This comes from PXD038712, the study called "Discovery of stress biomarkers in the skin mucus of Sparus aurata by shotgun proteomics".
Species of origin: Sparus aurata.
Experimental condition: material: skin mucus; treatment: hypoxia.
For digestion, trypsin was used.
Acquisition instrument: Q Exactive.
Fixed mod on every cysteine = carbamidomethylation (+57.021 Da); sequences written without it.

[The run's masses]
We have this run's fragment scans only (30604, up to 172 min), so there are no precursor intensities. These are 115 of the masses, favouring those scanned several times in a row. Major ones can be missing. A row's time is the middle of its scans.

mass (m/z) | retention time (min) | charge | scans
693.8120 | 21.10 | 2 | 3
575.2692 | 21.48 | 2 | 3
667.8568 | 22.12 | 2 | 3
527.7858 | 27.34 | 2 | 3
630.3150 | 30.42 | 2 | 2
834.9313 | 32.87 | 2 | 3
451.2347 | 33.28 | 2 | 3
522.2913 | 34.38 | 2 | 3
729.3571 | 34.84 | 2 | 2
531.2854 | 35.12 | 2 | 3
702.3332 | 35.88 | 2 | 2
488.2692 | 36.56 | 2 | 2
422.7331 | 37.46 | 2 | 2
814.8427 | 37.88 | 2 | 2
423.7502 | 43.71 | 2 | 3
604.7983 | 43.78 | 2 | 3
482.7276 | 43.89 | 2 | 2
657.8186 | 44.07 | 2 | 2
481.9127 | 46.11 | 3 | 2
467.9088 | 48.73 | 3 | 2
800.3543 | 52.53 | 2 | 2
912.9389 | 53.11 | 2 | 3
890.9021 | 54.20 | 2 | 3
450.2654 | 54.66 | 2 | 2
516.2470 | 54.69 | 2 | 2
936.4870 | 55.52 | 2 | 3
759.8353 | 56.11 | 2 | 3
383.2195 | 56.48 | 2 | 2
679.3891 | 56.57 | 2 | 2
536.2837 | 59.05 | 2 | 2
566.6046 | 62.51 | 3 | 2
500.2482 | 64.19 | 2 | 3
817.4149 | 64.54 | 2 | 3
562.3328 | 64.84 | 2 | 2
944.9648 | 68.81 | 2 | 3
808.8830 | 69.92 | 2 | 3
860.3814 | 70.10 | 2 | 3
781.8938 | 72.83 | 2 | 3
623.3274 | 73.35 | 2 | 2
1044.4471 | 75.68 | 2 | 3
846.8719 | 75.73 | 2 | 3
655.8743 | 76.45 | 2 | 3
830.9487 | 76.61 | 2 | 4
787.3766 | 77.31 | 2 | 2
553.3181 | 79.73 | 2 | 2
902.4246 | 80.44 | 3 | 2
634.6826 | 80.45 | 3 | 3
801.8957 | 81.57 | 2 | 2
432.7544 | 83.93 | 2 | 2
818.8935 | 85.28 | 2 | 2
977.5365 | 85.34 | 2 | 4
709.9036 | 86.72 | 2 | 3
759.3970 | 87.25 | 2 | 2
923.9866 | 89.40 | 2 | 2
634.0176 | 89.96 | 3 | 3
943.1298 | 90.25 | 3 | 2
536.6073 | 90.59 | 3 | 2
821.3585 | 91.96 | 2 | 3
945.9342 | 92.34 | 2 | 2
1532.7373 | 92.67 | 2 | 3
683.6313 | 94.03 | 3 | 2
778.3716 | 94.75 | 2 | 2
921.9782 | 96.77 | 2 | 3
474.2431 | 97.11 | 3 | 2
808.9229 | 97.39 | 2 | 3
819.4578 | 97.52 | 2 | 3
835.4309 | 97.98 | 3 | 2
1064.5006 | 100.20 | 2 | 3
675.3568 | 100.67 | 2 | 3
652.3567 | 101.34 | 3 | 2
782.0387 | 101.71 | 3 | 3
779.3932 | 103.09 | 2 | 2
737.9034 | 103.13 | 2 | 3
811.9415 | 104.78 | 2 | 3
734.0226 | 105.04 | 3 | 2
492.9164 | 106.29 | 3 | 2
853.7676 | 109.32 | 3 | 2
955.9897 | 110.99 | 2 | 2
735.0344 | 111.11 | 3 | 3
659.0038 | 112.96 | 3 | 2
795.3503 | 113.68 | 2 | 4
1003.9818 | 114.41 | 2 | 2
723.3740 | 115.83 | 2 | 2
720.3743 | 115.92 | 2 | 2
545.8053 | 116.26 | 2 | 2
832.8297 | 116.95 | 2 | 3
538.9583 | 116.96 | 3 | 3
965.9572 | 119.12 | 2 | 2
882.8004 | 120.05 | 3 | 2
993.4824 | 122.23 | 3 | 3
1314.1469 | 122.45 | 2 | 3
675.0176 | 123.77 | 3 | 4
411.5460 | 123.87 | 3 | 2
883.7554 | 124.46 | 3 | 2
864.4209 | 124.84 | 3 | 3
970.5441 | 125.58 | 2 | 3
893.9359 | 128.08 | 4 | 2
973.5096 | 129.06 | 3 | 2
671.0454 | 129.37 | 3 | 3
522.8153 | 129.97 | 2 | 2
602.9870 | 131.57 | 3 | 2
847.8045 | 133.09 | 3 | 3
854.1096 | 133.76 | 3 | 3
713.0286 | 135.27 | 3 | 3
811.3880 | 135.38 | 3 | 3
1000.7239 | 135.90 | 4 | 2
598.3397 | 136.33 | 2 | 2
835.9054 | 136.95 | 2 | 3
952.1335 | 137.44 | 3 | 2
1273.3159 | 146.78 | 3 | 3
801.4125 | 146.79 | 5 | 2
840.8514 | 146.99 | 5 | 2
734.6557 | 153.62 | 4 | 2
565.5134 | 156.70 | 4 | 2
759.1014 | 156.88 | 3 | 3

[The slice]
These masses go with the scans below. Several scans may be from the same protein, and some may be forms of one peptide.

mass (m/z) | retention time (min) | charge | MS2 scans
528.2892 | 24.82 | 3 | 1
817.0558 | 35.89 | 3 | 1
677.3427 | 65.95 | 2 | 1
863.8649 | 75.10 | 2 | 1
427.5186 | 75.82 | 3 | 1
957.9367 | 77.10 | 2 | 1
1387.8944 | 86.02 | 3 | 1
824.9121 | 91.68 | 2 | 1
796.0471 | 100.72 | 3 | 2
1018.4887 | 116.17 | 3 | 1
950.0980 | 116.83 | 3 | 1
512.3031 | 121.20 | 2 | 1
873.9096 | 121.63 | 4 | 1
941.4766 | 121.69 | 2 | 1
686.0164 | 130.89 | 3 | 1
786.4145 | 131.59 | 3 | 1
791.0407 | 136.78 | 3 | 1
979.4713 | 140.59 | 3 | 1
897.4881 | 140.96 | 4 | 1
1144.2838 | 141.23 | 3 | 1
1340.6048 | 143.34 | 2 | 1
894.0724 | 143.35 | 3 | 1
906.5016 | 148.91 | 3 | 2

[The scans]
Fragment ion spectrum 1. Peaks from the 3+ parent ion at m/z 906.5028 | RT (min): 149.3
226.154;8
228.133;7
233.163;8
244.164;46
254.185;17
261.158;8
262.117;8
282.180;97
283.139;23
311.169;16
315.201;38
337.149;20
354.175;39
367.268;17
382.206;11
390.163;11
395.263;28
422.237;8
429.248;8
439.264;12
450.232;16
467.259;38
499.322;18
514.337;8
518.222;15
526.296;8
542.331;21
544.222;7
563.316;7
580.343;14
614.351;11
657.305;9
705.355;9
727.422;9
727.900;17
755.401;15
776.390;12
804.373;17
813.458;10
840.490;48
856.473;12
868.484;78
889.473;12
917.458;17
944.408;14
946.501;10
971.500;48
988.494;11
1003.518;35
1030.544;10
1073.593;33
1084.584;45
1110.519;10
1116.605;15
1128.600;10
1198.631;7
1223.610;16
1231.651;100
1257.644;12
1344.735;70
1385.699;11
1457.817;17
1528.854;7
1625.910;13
Call: KLSFVAAGDLAPVNAFIGGLAAQEVMK 0.90
Interpreted peaks: y6 (705.355); b15++ (727.900); y7 (776.390); b9 (889.473); y9 (946.501); y10 (1003.518); b11 (1073.593); y11 (1116.605)

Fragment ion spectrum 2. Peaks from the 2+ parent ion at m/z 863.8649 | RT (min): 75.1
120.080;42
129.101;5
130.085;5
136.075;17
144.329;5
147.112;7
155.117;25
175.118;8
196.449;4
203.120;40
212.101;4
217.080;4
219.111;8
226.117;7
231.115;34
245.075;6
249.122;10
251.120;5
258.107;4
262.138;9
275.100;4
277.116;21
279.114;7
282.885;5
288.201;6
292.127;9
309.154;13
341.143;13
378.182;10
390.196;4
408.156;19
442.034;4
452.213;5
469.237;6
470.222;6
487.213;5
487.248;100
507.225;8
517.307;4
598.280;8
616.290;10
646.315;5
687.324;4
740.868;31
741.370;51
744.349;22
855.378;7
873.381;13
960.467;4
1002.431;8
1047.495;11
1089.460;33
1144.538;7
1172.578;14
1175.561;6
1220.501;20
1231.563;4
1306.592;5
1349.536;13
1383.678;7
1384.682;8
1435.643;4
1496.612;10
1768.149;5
Call: VMFEMSEEGAEPQDK 0.99
Interpreted peaks: immonium F (120.080); y1-H2O (129.101); y1-NH3 (130.085); y1 (147.112); a2 (203.120); SE internal (217.080); PQ internal (226.117); b2 (231.115); FE-CO internal (249.122); MF-CO internal (251.120); EGA internal (258.107); y2 (262.138); FE internal (277.116); MF internal (279.114); PQD internal (341.143); b3 (378.182); y3 (390.196); MFE internal (408.156); y4-H2O (469.237); y4-NH3 (470.222); y4 (487.248); b4 (507.225); y5-H2O (598.280); y5 (616.290); y6 (687.324); y7 (744.349); y8-H2O (855.378); y8 (873.381); y9 (1002.431); y10 (1089.460); y11 (1220.501); y12 (1349.536); y13 (1496.612)

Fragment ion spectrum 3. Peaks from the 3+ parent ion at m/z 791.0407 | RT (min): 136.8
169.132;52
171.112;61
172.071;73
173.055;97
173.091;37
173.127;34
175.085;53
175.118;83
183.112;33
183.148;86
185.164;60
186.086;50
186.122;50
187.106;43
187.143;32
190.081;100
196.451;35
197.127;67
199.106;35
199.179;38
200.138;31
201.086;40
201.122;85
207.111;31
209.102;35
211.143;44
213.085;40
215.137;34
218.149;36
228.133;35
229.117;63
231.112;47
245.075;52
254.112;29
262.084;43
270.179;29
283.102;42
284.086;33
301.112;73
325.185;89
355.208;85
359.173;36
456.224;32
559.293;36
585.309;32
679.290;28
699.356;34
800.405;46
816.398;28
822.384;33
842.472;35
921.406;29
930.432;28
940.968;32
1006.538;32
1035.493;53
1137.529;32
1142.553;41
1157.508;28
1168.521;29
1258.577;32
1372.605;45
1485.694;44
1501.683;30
Call: no confident match

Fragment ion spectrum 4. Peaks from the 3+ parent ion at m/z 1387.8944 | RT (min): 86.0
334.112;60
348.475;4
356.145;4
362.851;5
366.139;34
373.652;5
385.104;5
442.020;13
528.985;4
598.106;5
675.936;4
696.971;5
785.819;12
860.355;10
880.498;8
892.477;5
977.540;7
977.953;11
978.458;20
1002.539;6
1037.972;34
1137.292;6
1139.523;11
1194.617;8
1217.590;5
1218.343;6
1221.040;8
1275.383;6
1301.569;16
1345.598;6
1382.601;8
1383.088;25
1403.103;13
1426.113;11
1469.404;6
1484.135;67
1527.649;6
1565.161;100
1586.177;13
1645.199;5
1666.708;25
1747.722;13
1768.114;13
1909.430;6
Call: unidentified

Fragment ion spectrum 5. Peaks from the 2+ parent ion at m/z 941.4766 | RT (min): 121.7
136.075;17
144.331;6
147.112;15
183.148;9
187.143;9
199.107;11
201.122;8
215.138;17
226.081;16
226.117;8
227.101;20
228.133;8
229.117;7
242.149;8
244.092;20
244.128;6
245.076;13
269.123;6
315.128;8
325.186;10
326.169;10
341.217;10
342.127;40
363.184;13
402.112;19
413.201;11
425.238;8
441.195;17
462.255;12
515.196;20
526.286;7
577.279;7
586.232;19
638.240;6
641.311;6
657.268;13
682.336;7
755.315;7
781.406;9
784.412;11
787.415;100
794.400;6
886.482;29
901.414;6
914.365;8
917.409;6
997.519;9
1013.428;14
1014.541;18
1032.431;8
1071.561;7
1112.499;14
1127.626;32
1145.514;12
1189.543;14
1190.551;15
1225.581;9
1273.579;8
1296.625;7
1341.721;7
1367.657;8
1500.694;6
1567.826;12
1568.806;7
Call: ENAPEDVLQVPLDVTDK 0.99
Interpreted peaks: y1 (147.112); b2-H2O (226.081); b2 (244.092); y2-H2O (244.128); b3 (315.128); QVP internal (325.186); PLD internal (326.169); VLQ internal (341.217); PED internal (342.127); y3 (363.184); VPLD internal (425.238); PEDV internal (441.195); y4 (462.255); PLDVT internal (526.286); y5 (577.279); b6-H2O (638.240); PLDVTD internal (641.311); PEDVLQ internal (682.336); b7 (755.315); y14++ (784.412); y7 (787.415); y8 (886.482); y9-NH3 (997.519); y9 (1014.541); y10 (1127.626); y12 (1341.721); y14 (1567.826)

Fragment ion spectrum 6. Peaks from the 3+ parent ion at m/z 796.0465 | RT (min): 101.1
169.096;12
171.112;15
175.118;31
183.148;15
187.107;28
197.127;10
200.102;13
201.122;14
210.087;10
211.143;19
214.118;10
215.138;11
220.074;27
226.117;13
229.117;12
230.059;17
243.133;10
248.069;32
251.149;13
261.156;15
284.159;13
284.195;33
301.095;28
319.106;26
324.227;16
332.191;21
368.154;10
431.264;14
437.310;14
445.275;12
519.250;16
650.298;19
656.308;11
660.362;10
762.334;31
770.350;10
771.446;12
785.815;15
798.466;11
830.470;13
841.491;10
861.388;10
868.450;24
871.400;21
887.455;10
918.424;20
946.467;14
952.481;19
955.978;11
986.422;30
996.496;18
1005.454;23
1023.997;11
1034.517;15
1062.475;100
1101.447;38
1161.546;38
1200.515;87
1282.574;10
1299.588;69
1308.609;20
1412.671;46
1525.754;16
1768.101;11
Call: CSAGTSSPLLLVVDDTNHTQDR 0.99
Interpreted peaks: y1 (175.118); PL-CO internal (183.148); PL internal (211.143); a2 (220.074); b2-H2O (230.059); b2 (248.069); b3-H2O (301.095); b3 (319.106); PLL internal (324.227); PLLL internal (437.310); y4 (519.250); y11++ (650.298); y5 (656.308); y6 (770.350); y15++ (868.450); y7 (871.400); y17-H2O++ (946.467); y8 (986.422); y19++ (1034.517); y9 (1101.447); y10 (1200.515); y11 (1299.588); y12 (1412.671); y13 (1525.754)

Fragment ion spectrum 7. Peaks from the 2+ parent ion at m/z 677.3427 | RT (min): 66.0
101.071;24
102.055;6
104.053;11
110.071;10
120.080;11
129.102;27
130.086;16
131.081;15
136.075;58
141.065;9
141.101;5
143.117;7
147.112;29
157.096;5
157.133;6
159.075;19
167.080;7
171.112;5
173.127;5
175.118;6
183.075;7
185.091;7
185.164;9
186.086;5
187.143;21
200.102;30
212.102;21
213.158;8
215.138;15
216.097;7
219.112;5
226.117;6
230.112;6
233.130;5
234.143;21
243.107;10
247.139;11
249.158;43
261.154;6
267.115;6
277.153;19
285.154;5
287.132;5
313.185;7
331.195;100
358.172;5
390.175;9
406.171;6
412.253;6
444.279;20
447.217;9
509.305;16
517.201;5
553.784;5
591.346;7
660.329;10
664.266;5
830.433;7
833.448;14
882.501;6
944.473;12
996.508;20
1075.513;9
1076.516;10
Call: ASAQYNQFLPSK 0.99
Interpreted peaks: immonium Q (101.071); immonium F (120.080); y1-H2O (129.102); y1-NH3 (130.086); a2 (131.081); immonium Y (136.075); b2-H2O (141.065); y1 (147.112); PS-CO internal (157.096); b2 (159.075); PS-H2O internal (167.080); PS internal (185.091); AQ internal (200.102); b3-H2O (212.102); b3 (230.112); y2 (234.143); NQ internal (243.107); SAQ internal (287.132); y3-H2O (313.185); y3 (331.195); b4 (358.172); NQF internal (390.175); QYN internal (406.171); y4 (444.279); y9-H2O++ (553.784); y5 (591.346); y7 (833.448); y8 (996.508)

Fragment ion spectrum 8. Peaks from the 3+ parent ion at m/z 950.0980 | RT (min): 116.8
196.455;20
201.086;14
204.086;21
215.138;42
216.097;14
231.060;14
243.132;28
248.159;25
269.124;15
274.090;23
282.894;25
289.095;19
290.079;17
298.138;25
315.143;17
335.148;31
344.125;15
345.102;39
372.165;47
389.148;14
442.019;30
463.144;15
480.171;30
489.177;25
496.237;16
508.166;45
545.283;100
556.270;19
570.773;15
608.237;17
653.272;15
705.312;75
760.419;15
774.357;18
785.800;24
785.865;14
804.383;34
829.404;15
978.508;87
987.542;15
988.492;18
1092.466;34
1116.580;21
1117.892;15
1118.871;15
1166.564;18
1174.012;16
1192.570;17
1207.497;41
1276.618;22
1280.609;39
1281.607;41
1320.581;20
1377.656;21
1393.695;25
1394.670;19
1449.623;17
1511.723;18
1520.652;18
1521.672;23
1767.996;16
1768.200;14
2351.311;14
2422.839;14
Call: NAWQTPTTAANTAAELDCQVCPICR 0.90
Interpreted peaks: y2 (335.148); b3 (372.165); LDC internal (389.148); y4 (545.283); PTTAAN internal (556.270); y5 (705.312); y6 (804.383); y8 (1092.466); y9 (1207.497); y10 (1320.581); y11 (1449.623); y12 (1520.652)

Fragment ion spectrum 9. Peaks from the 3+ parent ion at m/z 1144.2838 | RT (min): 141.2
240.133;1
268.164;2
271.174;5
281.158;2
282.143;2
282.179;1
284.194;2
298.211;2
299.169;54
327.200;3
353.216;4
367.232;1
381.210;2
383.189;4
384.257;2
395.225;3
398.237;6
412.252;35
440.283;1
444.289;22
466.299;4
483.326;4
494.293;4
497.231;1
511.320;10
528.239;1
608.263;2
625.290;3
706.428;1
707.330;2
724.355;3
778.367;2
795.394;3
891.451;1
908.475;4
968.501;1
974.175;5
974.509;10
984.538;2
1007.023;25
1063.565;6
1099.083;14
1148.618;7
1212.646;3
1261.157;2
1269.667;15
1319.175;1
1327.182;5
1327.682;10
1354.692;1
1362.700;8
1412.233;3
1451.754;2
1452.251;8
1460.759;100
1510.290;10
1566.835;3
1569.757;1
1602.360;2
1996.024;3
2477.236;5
Call: NLALVPVADNQVALPSSSGVGAMVRPVTGADVGIR 0.90
Interpreted peaks: PVA internal (268.164); a3 (271.174); b3-H2O (281.158); b3-NH3 (282.143); ALP internal (282.179); ALV internal (284.194); LAL internal (298.211); b3 (299.169); VPVA internal (367.232); PVAD internal (383.189); a4 (384.257); b4-NH3 (395.225); b4 (412.252); y4 (444.289); a5 (483.326); b5-NH3 (494.293); PVADN internal (497.231); b5 (511.320); PVADNQ internal (625.290); y10 (984.538); y21++ (1007.023); y22++ (1063.565); y23++ (1099.083); y24++ (1148.618); y25++ (1212.646); y26-NH3++ (1261.157); y26++ (1269.667); y27++ (1327.182); y27++ isotope (1327.682); y28++ (1362.700); y29++ (1412.233); y30-H2O++ (1451.754); y30-NH3++ (1452.251); y30++ (1460.759); y31++ (1510.290); y32++ (1566.835); y33++ (1602.360); y21-NH3 (1996.024)

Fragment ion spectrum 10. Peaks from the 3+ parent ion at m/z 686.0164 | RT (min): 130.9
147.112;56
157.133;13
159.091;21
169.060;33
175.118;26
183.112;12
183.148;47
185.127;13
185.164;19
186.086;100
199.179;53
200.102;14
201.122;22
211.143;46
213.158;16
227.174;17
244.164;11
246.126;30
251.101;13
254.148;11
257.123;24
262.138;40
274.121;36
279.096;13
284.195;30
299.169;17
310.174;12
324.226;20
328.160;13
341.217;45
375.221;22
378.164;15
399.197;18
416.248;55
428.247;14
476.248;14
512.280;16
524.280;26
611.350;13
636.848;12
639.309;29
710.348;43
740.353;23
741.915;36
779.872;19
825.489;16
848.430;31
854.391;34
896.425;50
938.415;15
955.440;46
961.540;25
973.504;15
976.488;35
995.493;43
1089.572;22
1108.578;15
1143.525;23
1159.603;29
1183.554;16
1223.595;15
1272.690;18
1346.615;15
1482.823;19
Call: GAQAAIVVYDITNTDTFTR 0.95
Interpreted peaks: y1 (175.118); b3 (257.123); b4 (328.160); b5 (399.197); b6 (512.280); y4 (524.280); b7 (611.350); y5 (639.309); y6 (740.353); y7 (854.391); y8-NH3 (938.415); y8 (955.440); y10 (1183.554); y11 (1346.615)

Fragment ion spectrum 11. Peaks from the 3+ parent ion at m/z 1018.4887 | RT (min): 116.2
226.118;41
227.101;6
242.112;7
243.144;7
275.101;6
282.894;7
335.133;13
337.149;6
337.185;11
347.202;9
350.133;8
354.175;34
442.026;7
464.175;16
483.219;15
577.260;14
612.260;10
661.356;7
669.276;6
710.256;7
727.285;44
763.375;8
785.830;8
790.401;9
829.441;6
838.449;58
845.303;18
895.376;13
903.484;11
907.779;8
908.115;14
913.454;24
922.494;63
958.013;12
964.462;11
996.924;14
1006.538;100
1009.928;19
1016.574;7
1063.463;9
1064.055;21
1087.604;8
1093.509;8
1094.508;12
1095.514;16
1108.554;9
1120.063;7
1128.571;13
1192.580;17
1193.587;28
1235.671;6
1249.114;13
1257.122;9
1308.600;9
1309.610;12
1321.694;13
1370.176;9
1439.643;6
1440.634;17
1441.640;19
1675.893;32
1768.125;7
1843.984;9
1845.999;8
Call: DAEPQQEEDPAPAPGSLSFALLEREQTK 0.90
Interpreted peaks: APG internal (226.118); PGS internal (242.112); PAPA internal (337.185); PQQ internal (354.175); EPQQ internal (483.219); PQQEE internal (612.260); y5 (661.356); b6 (669.276); PQQEED internal (727.285); y6 (790.401); y15-H2O++ (829.441); y15++ (838.449); y7 (903.484); y25+++ (913.454); y17++ (922.494); y18++ (958.013); y19++ (1006.538); y8 (1016.574); y20++ (1064.055); y9 (1087.604); y21-NH3++ (1120.063); y21++ (1128.571); y23++ (1257.122); y11 (1321.694); y15 (1675.893); y17 (1843.984)

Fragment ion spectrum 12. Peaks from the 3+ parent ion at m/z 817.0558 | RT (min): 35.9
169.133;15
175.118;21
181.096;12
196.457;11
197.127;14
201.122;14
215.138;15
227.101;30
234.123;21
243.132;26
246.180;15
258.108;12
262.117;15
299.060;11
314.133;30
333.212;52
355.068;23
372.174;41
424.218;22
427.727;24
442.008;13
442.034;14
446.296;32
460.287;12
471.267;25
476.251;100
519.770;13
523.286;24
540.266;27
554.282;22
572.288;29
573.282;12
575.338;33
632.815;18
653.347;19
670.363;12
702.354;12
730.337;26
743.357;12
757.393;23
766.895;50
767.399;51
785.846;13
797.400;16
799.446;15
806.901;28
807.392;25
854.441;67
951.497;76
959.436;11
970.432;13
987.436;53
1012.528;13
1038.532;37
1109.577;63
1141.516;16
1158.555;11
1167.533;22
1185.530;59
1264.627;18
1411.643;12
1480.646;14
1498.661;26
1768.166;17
Call: ELSREDQEPTPESPPSAQPQAR 0.99
Interpreted peaks: y1 (175.118); LS internal (201.122); a2 (215.138); EP internal (227.101); b2 (243.132); QE internal (258.108); PES internal (314.133); y8++ (427.727); y4 (471.267); y9++ (476.251); y10++ (519.770); y12++ (632.815); y6 (670.363); b6 (730.337); y7 (757.393); y8 (854.441); y9 (951.497); a8 (959.436); b8 (987.436); y10 (1038.532); b10-H2O (1167.533); b10 (1185.530); y12 (1264.627); b12 (1411.643); b13-H2O (1480.646); b13 (1498.661)

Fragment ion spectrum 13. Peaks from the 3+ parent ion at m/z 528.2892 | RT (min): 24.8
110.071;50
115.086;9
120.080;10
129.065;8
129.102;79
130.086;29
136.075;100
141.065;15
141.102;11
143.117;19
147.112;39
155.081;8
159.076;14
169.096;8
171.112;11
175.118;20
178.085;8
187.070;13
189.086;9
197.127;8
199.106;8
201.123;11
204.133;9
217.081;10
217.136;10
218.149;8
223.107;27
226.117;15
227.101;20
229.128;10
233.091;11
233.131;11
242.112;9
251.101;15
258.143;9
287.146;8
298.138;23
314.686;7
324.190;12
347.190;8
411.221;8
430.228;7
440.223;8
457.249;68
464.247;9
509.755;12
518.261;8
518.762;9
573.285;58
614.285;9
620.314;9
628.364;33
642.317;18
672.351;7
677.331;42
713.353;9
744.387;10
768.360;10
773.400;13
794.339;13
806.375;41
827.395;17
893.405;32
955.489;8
Call: AVAREDANKPEALAK 0.99
Interpreted peaks: y1-H2O (129.102); y1-NH3 (130.086); a2 (143.117); y1 (147.112); b2 (171.112); y2-NH3 (201.123); y2 (218.149); y6++ (314.686); b10-NH3++ (518.261); b10-NH3++ isotope (518.762); y6 (628.364); b6 (642.317); b7 (713.353); b8 (827.395); b9 (955.489)

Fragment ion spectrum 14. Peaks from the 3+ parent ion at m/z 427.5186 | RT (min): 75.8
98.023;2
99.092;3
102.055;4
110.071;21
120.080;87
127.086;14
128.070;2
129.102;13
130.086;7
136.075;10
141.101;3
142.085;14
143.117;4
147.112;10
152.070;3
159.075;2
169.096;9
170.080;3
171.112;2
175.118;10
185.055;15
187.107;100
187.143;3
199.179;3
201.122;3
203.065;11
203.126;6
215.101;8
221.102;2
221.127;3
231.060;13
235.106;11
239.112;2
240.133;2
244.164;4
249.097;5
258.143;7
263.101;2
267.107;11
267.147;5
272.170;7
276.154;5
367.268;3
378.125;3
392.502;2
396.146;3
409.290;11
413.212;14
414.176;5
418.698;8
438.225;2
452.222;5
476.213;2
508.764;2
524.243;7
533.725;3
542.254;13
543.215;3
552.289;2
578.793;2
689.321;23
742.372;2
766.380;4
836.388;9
Call: DVDDFFEHEK 0.99
Interpreted peaks: immonium E (102.055); immonium H (110.071); immonium F (120.080); y1-H2O (129.102); y1-NH3 (130.086); y1 (147.112); a2 (187.107); DD-CO internal (203.065); b2 (215.101); DD internal (231.060); DF-CO internal (235.106); EH-CO internal (239.112); EH-H2O internal (249.097); y2-H2O (258.143); DF internal (263.101); EH internal (267.107); y2 (276.154); DDF internal (378.125); EHE internal (396.146); y3 (413.212); FEH internal (414.176); y6++ (418.698); y7++ (476.213); y4-H2O (524.243); y8++ (533.725); y4 (542.254); FEHE internal (543.215); y5 (689.321); y6 (836.388)

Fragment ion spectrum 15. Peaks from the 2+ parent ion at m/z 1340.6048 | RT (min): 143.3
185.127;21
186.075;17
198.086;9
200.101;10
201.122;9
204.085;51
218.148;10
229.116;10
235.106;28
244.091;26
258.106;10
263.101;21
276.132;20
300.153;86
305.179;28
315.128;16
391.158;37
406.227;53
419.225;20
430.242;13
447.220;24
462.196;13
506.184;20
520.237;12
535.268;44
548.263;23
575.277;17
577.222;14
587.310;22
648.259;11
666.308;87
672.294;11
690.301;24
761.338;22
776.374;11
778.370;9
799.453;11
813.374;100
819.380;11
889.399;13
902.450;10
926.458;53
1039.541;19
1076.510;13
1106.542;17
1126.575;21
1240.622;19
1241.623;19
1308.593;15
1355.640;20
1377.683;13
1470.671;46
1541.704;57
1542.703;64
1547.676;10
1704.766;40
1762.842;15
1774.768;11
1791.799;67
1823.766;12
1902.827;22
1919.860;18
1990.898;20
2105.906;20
Call: ALDFQDAQSYADDNSLLFMETSAK 0.99
Interpreted peaks: b2 (185.127); AQ internal (200.101); y2-NH3 (201.122); y2 (218.148); LD internal (229.116); YA internal (235.106); QD internal (244.091); DF internal (263.101); FQ internal (276.132); b3 (300.153); y3 (305.179); QDA internal (315.128); DFQ internal (391.158); y4 (406.227); a4 (419.225); b4 (447.220); FQDA internal (462.196); DFQD internal (506.184); y5 (535.268); b5 (575.277); y6 (666.308); b6-H2O (672.294); b6 (690.301); b7 (761.338); y7 (813.374); b8 (889.399); y8 (926.458); y9 (1039.541); y10 (1126.575); y11 (1240.622); y11 isotope (1241.623); y12 (1355.640); y13 (1470.671); y14 (1541.704); y14 isotope (1542.703); y15 (1704.766); y16-NH3 (1774.768); y16 (1791.799); y17-NH3 (1902.827); y17 (1919.860); y18 (1990.898); y19 (2105.906)
Apparently also in the isolation window: SADFVVEAVGDNVGTLGFSVEGPSQAK, 2+, precursor 1340.66. Ions: b5 (520.237); y6 (587.310); b8 (819.380); y9 (902.450); y11 (1106.542); y14 (1377.683); y18 (1762.842)

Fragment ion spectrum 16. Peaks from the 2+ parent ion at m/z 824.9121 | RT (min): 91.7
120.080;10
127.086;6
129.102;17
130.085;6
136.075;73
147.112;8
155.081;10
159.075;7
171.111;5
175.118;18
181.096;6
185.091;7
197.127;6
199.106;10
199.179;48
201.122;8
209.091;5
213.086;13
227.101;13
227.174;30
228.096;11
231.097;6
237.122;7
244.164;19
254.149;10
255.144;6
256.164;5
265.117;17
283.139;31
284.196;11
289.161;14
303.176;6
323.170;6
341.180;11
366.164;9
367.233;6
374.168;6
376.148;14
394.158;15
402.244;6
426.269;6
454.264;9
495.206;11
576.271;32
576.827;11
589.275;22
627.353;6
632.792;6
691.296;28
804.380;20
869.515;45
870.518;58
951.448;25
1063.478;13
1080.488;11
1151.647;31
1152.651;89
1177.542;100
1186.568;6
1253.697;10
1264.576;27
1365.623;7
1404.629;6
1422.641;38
Call: ILGTSPEFIDSAENR 0.99
Interpreted peaks: immonium F (120.080); GT internal (159.075); LG internal (171.111); y1 (175.118); SP internal (185.091); PE-CO internal (199.106); a2 (199.179); PE-H2O internal (209.091); PE internal (227.101); b2 (227.174); b3 (284.196); y2 (289.161); b4-H2O (367.233); PEF internal (374.168); b5-H2O (454.264); y5 (576.271); y10++ (589.275); y11++ (632.792); y6 (691.296); y7 (804.380); y8 (951.448); y9 (1080.488); y10 (1177.542); y11 (1264.576); y12 (1365.623); y13-H2O (1404.629); y13 (1422.641)

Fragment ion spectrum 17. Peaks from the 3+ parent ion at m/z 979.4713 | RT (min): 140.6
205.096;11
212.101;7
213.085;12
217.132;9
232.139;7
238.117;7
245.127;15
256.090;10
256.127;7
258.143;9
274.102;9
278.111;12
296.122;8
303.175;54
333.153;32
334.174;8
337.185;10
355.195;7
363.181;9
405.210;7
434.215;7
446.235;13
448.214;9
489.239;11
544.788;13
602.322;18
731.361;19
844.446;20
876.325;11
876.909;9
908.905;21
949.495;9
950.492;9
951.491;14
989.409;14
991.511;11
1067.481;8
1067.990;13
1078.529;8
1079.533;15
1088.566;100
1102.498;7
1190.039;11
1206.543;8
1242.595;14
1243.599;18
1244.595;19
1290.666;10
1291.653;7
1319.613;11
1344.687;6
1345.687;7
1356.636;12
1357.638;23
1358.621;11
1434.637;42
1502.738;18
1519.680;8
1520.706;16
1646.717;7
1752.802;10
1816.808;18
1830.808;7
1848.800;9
Call: GFQILSERDGSEDPDTTPFLEIADQR 0.99
Interpreted peaks: b2 (205.096); DP internal (213.085); PF-CO internal (217.132); PF internal (245.127); GSE-H2O internal (256.090); GSE internal (274.102); y2 (303.175); b3 (333.153); b4 (446.235); y4 (489.239); y9++ (544.788); y5 (602.322); y6 (731.361); y7 (844.446); y16-NH3++ (908.905); y8 (991.511); y9 (1088.566); y11 (1290.666); b12 (1319.613); y24-H2O++ (1357.638); b13 (1434.637); y13 (1502.738); b15 (1646.717); y16-NH3 (1816.808); b17-H2O (1830.808); b17 (1848.800)

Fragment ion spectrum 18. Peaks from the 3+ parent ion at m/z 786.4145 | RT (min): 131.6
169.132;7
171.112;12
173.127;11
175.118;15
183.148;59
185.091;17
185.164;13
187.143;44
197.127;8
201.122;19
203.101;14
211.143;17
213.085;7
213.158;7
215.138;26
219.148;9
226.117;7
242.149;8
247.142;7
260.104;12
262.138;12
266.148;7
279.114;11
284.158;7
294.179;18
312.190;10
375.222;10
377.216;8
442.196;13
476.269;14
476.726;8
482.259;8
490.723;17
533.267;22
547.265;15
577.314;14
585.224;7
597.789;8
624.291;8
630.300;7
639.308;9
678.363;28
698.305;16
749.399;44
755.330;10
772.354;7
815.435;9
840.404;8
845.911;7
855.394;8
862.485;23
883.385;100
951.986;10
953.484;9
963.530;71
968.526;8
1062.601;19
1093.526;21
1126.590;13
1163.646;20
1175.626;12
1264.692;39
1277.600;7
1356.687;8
Call: MQMHGIGQPITTVTLATTTLDK 0.99
Interpreted peaks: GI internal (171.112); TV-CO internal (173.127); PI-CO internal (183.148); TT-H2O internal (185.091); IT-CO internal (187.143); IT-H2O internal (197.127); TV internal (201.122); TT internal (203.101); PI internal (211.143); IT internal (215.138); QP internal (226.117); b2 (260.104); y2 (262.138); PIT-H2O internal (294.179); PIT internal (312.190); y3 (375.222); b8++ (442.196); y4 (476.269); b9++ (490.723); b10++ (547.265); y5 (577.314); b5 (585.224); b11++ (597.789); b12-H2O++ (639.308); y6 (678.363); b6 (698.305); y7 (749.399); b7 (755.330); a8 (855.394); y8 (862.485); b8 (883.385); y9 (963.530); y10 (1062.601); b10 (1093.526); y11 (1163.646); y12 (1264.692); b12-H2O (1277.600)

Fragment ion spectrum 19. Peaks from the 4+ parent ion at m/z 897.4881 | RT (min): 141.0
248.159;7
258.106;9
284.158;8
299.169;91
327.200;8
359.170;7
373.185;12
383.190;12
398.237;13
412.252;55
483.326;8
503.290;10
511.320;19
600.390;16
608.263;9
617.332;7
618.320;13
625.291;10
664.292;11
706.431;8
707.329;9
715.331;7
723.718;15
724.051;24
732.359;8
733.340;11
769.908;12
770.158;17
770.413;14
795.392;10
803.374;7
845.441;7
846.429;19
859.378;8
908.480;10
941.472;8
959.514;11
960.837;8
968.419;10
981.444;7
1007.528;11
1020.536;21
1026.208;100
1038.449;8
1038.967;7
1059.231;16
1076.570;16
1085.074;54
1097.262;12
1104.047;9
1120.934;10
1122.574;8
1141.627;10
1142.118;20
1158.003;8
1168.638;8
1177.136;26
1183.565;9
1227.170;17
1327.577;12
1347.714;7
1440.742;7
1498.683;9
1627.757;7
Against scan 9, this peptide measures about 156.09 Da heavier. Shared peaks include that scan's b3, b4 and b5. Moved by the same mass, divided by the ion's charge: that scan's y4 to 600.390 (y5 here), y21++ to 1085.074 (y22++ here), y23++ to 1177.136 (y24++ here), y26++ to 1347.714 (y27++ here), y28++ to 1440.742 (y29++ here).
Call: NLALVPVADNQVALPSSSGVGAMVRPVTGADVGIRR 0.90
Interpreted peaks: b3 (299.169); VGAM internal (359.170); PVAD internal (383.190); b4 (412.252); a5 (483.326); b5 (511.320); y5 (600.390); PVADNQ internal (625.291); y22+++ (723.718); y22+++ isotope (724.051); y29+++ (960.837); y31+++ (1026.208); y32+++ (1059.231); y22-NH3++ (1076.570); y22++ (1085.074); y24++ (1177.136); y27++ (1347.714); y29++ (1440.742)

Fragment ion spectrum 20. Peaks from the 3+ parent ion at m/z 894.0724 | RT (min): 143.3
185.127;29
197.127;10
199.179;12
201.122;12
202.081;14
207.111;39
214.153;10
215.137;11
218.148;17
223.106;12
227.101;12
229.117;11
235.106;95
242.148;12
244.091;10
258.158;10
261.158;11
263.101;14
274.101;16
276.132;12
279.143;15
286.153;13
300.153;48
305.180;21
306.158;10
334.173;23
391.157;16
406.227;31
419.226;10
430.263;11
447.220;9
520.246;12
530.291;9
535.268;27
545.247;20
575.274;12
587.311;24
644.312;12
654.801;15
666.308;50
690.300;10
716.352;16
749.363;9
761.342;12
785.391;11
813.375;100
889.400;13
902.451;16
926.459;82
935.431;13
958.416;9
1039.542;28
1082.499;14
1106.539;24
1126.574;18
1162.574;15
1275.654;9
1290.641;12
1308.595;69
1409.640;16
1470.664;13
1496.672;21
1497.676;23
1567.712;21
Same neutral mass as scan 15, in a different charge state and at about the same time. The peaks in common include that scan's y4, y5, y6, y7, y8, y9, y10 and y13.
Call: ALDFQDAQSYADDNSLLFMETSAK 0.99
Interpreted peaks: b2 (185.127); y2-NH3 (201.122); NS internal (202.081); YA-CO internal (207.111); y2 (218.148); LD internal (229.117); YA internal (235.106); QD internal (244.091); LF internal (261.158); DF internal (263.101); FQ internal (276.132); b3 (300.153); y3 (305.180); DFQ internal (391.157); y4 (406.227); a4 (419.226); b4 (447.220); y5 (535.268); b5 (575.274); y6 (666.308); b6 (690.300); b7 (761.342); y7 (813.375); b8 (889.400); y8 (926.459); b9-H2O (958.416); y9 (1039.542); y10 (1126.574); y13 (1470.664)
Apparently also in the isolation window: SADFVVEAVGDNVGTLGFSVEGPSQAK, 3+, precursor 894.11. Ions: b3 (274.101); y5 (530.291); y6 (587.311); y7 (716.352); y9 (902.451); y11 (1106.539)

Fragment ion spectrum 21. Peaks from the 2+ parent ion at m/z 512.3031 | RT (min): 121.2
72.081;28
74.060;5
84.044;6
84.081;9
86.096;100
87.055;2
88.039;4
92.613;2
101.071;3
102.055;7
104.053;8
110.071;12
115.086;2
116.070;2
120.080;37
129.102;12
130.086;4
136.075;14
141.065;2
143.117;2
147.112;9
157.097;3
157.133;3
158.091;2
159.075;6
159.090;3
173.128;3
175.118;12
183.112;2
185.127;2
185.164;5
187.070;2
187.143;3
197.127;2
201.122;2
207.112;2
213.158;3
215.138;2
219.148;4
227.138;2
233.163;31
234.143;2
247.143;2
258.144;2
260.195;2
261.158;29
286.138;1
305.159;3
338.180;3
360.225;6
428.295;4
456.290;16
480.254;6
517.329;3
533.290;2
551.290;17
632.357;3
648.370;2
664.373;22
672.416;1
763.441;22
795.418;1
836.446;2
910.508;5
Call: IFVLASAFR 0.99
Interpreted peaks: immonium V (72.081); immonium L/I (86.096); immonium F (120.080); AS-H2O internal (141.065); LA-CO internal (157.133); y1-NH3 (158.091); AS internal (159.075); y1 (175.118); LA internal (185.127); VL-CO internal (185.164); VL internal (213.158); FV-CO internal (219.148); a2 (233.163); FV internal (247.143); b2 (261.158); y2-NH3 (305.159); b3 (360.225); y4 (480.254); y5 (551.290); y6 (664.373); y7 (763.441); y8 (910.508)

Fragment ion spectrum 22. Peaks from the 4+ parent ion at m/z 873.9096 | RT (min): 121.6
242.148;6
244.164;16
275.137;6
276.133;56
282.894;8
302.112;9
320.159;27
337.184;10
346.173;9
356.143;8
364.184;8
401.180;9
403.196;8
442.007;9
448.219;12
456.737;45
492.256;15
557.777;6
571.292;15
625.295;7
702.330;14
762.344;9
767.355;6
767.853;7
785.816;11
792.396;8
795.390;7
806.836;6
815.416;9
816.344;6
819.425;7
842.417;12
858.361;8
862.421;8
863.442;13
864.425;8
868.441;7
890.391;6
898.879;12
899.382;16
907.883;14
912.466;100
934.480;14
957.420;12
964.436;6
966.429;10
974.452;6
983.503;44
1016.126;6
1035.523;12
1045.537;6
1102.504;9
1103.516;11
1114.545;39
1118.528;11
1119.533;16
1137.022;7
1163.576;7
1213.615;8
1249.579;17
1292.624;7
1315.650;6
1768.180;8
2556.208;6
Call: TAFQPEETSTQEFHVDETTTVMAPLMTHTGR 0.90
Interpreted peaks: FQ internal (276.133); b3 (320.159); PEE internal (356.143); b4 (448.219); y8++ (456.737); y9++ (492.256); y10++ (557.777); y5 (571.292); y6 (702.330); y7 (815.416); y8 (912.466); y9 (983.503); y10 (1114.545); y11 (1213.615)

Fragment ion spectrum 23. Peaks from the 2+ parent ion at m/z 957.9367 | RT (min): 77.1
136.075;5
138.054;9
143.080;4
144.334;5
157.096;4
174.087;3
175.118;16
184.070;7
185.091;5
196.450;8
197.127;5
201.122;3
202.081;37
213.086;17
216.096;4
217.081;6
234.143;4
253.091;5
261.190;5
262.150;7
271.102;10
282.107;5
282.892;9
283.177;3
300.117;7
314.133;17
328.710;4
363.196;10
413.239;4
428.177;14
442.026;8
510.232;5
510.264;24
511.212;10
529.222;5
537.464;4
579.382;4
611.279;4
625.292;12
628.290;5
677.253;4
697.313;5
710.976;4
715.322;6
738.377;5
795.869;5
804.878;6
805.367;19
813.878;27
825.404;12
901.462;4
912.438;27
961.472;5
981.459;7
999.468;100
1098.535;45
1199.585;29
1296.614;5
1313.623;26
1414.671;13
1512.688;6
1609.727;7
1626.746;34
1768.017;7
Call: NSSPDTNTVSSSLDFTSR 0.99
Interpreted peaks: SP-CO internal (157.096); a2 (174.087); y1 (175.118); b2-H2O (184.070); SP internal (185.091); TV internal (201.122); b2 (202.081); PD internal (213.086); TN internal (216.096); DT internal (217.081); y2 (262.150); b3-H2O (271.102); SPD-H2O internal (282.107); SPD internal (300.117); PDT internal (314.133); y3 (363.196); PDTN internal (428.177); y4 (510.264); PDTNT internal (529.222); y5 (625.292); PDTNTV internal (628.290); y6 (738.377); y15-H2O++ (804.878); y15-NH3++ (805.367); y15++ (813.878); y7 (825.404); y8 (912.438); y9-H2O (981.459); y9 (999.468); y10 (1098.535); y11 (1199.585); y12 (1313.623); y13 (1414.671); y15-NH3 (1609.727); y15 (1626.746)

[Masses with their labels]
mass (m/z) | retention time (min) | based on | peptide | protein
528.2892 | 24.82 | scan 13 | AVAREDANKPEALAK | HNRNPA0
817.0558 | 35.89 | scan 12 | ELSREDQEPTPESPPSAQPQAR | ptpn2b
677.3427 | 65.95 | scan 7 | ASAQYNQFLPSK | LMO7
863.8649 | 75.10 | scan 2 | VMFEMSEEGAEPQDK | AGT
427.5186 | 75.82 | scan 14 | DVDDFFEHEK | SNX6
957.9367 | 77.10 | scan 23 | NSSPDTNTVSSSLDFTSR | LMO7
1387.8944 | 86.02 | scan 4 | unlabelled | -
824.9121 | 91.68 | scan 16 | ILGTSPEFIDSAENR | CAD
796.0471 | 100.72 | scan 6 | CSAGTSSPLLLVVDDTNHTQDR | cnp
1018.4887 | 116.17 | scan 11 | DAEPQQEEDPAPAPGSLSFALLEREQTK | cnp
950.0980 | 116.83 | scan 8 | NAWQTPTTAANTAAELDCQVCPICR | ZNF598
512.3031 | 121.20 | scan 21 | IFVLASAFR | CAD
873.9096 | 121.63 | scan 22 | TAFQPEETSTQEFHVDETTTVMAPLMTHTGR | AGT
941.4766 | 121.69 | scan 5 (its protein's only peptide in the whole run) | ENAPEDVLQVPLDVTDK | Cadherin 26, tandem duplicate 1 (A0A671W4A9) (rests on one peptide)
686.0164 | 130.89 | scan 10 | GAQAAIVVYDITNTDTFTR | a variant or close relative of RAB5A
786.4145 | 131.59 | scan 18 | MQMHGIGQPITTVTLATTTLDK | GABPA
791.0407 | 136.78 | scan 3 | unlabelled | -
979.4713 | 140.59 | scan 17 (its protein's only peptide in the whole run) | GFQILSERDGSEDPDTTPFLEIADQR | nub1 (rests on one peptide)
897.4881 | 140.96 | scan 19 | NLALVPVADNQVALPSSSGVGAMVRPVTGADVGIRR | sdcbp2
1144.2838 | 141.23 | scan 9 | NLALVPVADNQVALPSSSGVGAMVRPVTGADVGIR | sdcbp2
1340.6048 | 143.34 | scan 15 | ALDFQDAQSYADDNSLLFMETSAK | RAB5A
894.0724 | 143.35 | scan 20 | ALDFQDAQSYADDNSLLFMETSAK | RAB5A
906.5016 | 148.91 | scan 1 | KLSFVAAGDLAPVNAFIGGLAAQEVMK | uba1

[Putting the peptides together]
- Scans 2 and 22: 2 peptides of Angiotensinogen (AGT, A0A671TR53). These scans cover residues 266-296 and 410-424 of its 463 residues.
- Scans 6 and 11: 2 peptides of 2',3'-cyclic-nucleotide 3'-phosphodiesterase (cnp, A0A671XM69). These scans cover residues 330-357 and 425-446 of its 734 residues.
- Scans 7 and 23: 2 peptides of Ubiquitin C-terminal hydrolase L3 (LMO7, A0A671UZP1). These scans cover residues 261-272 and 805-822 of its 1433 residues.
- Scans 9 and 19: 2 peptides of Syndecan binding protein (syntenin) 2 (sdcbp2, A0A671WV36). These scans cover residues 74-109 of its 302 residues.
- Scans 10, 15 and 20: 2 peptides of small monomeric GTPase (RAB5A, A0A671WFD1) or of its close relatives.
- Scans 16 and 21: 2 peptides of Multifunctional protein CAD (CAD, A0A671UBA5). These scans cover residues 822-830 and 1047-1061 of its 2241 residues.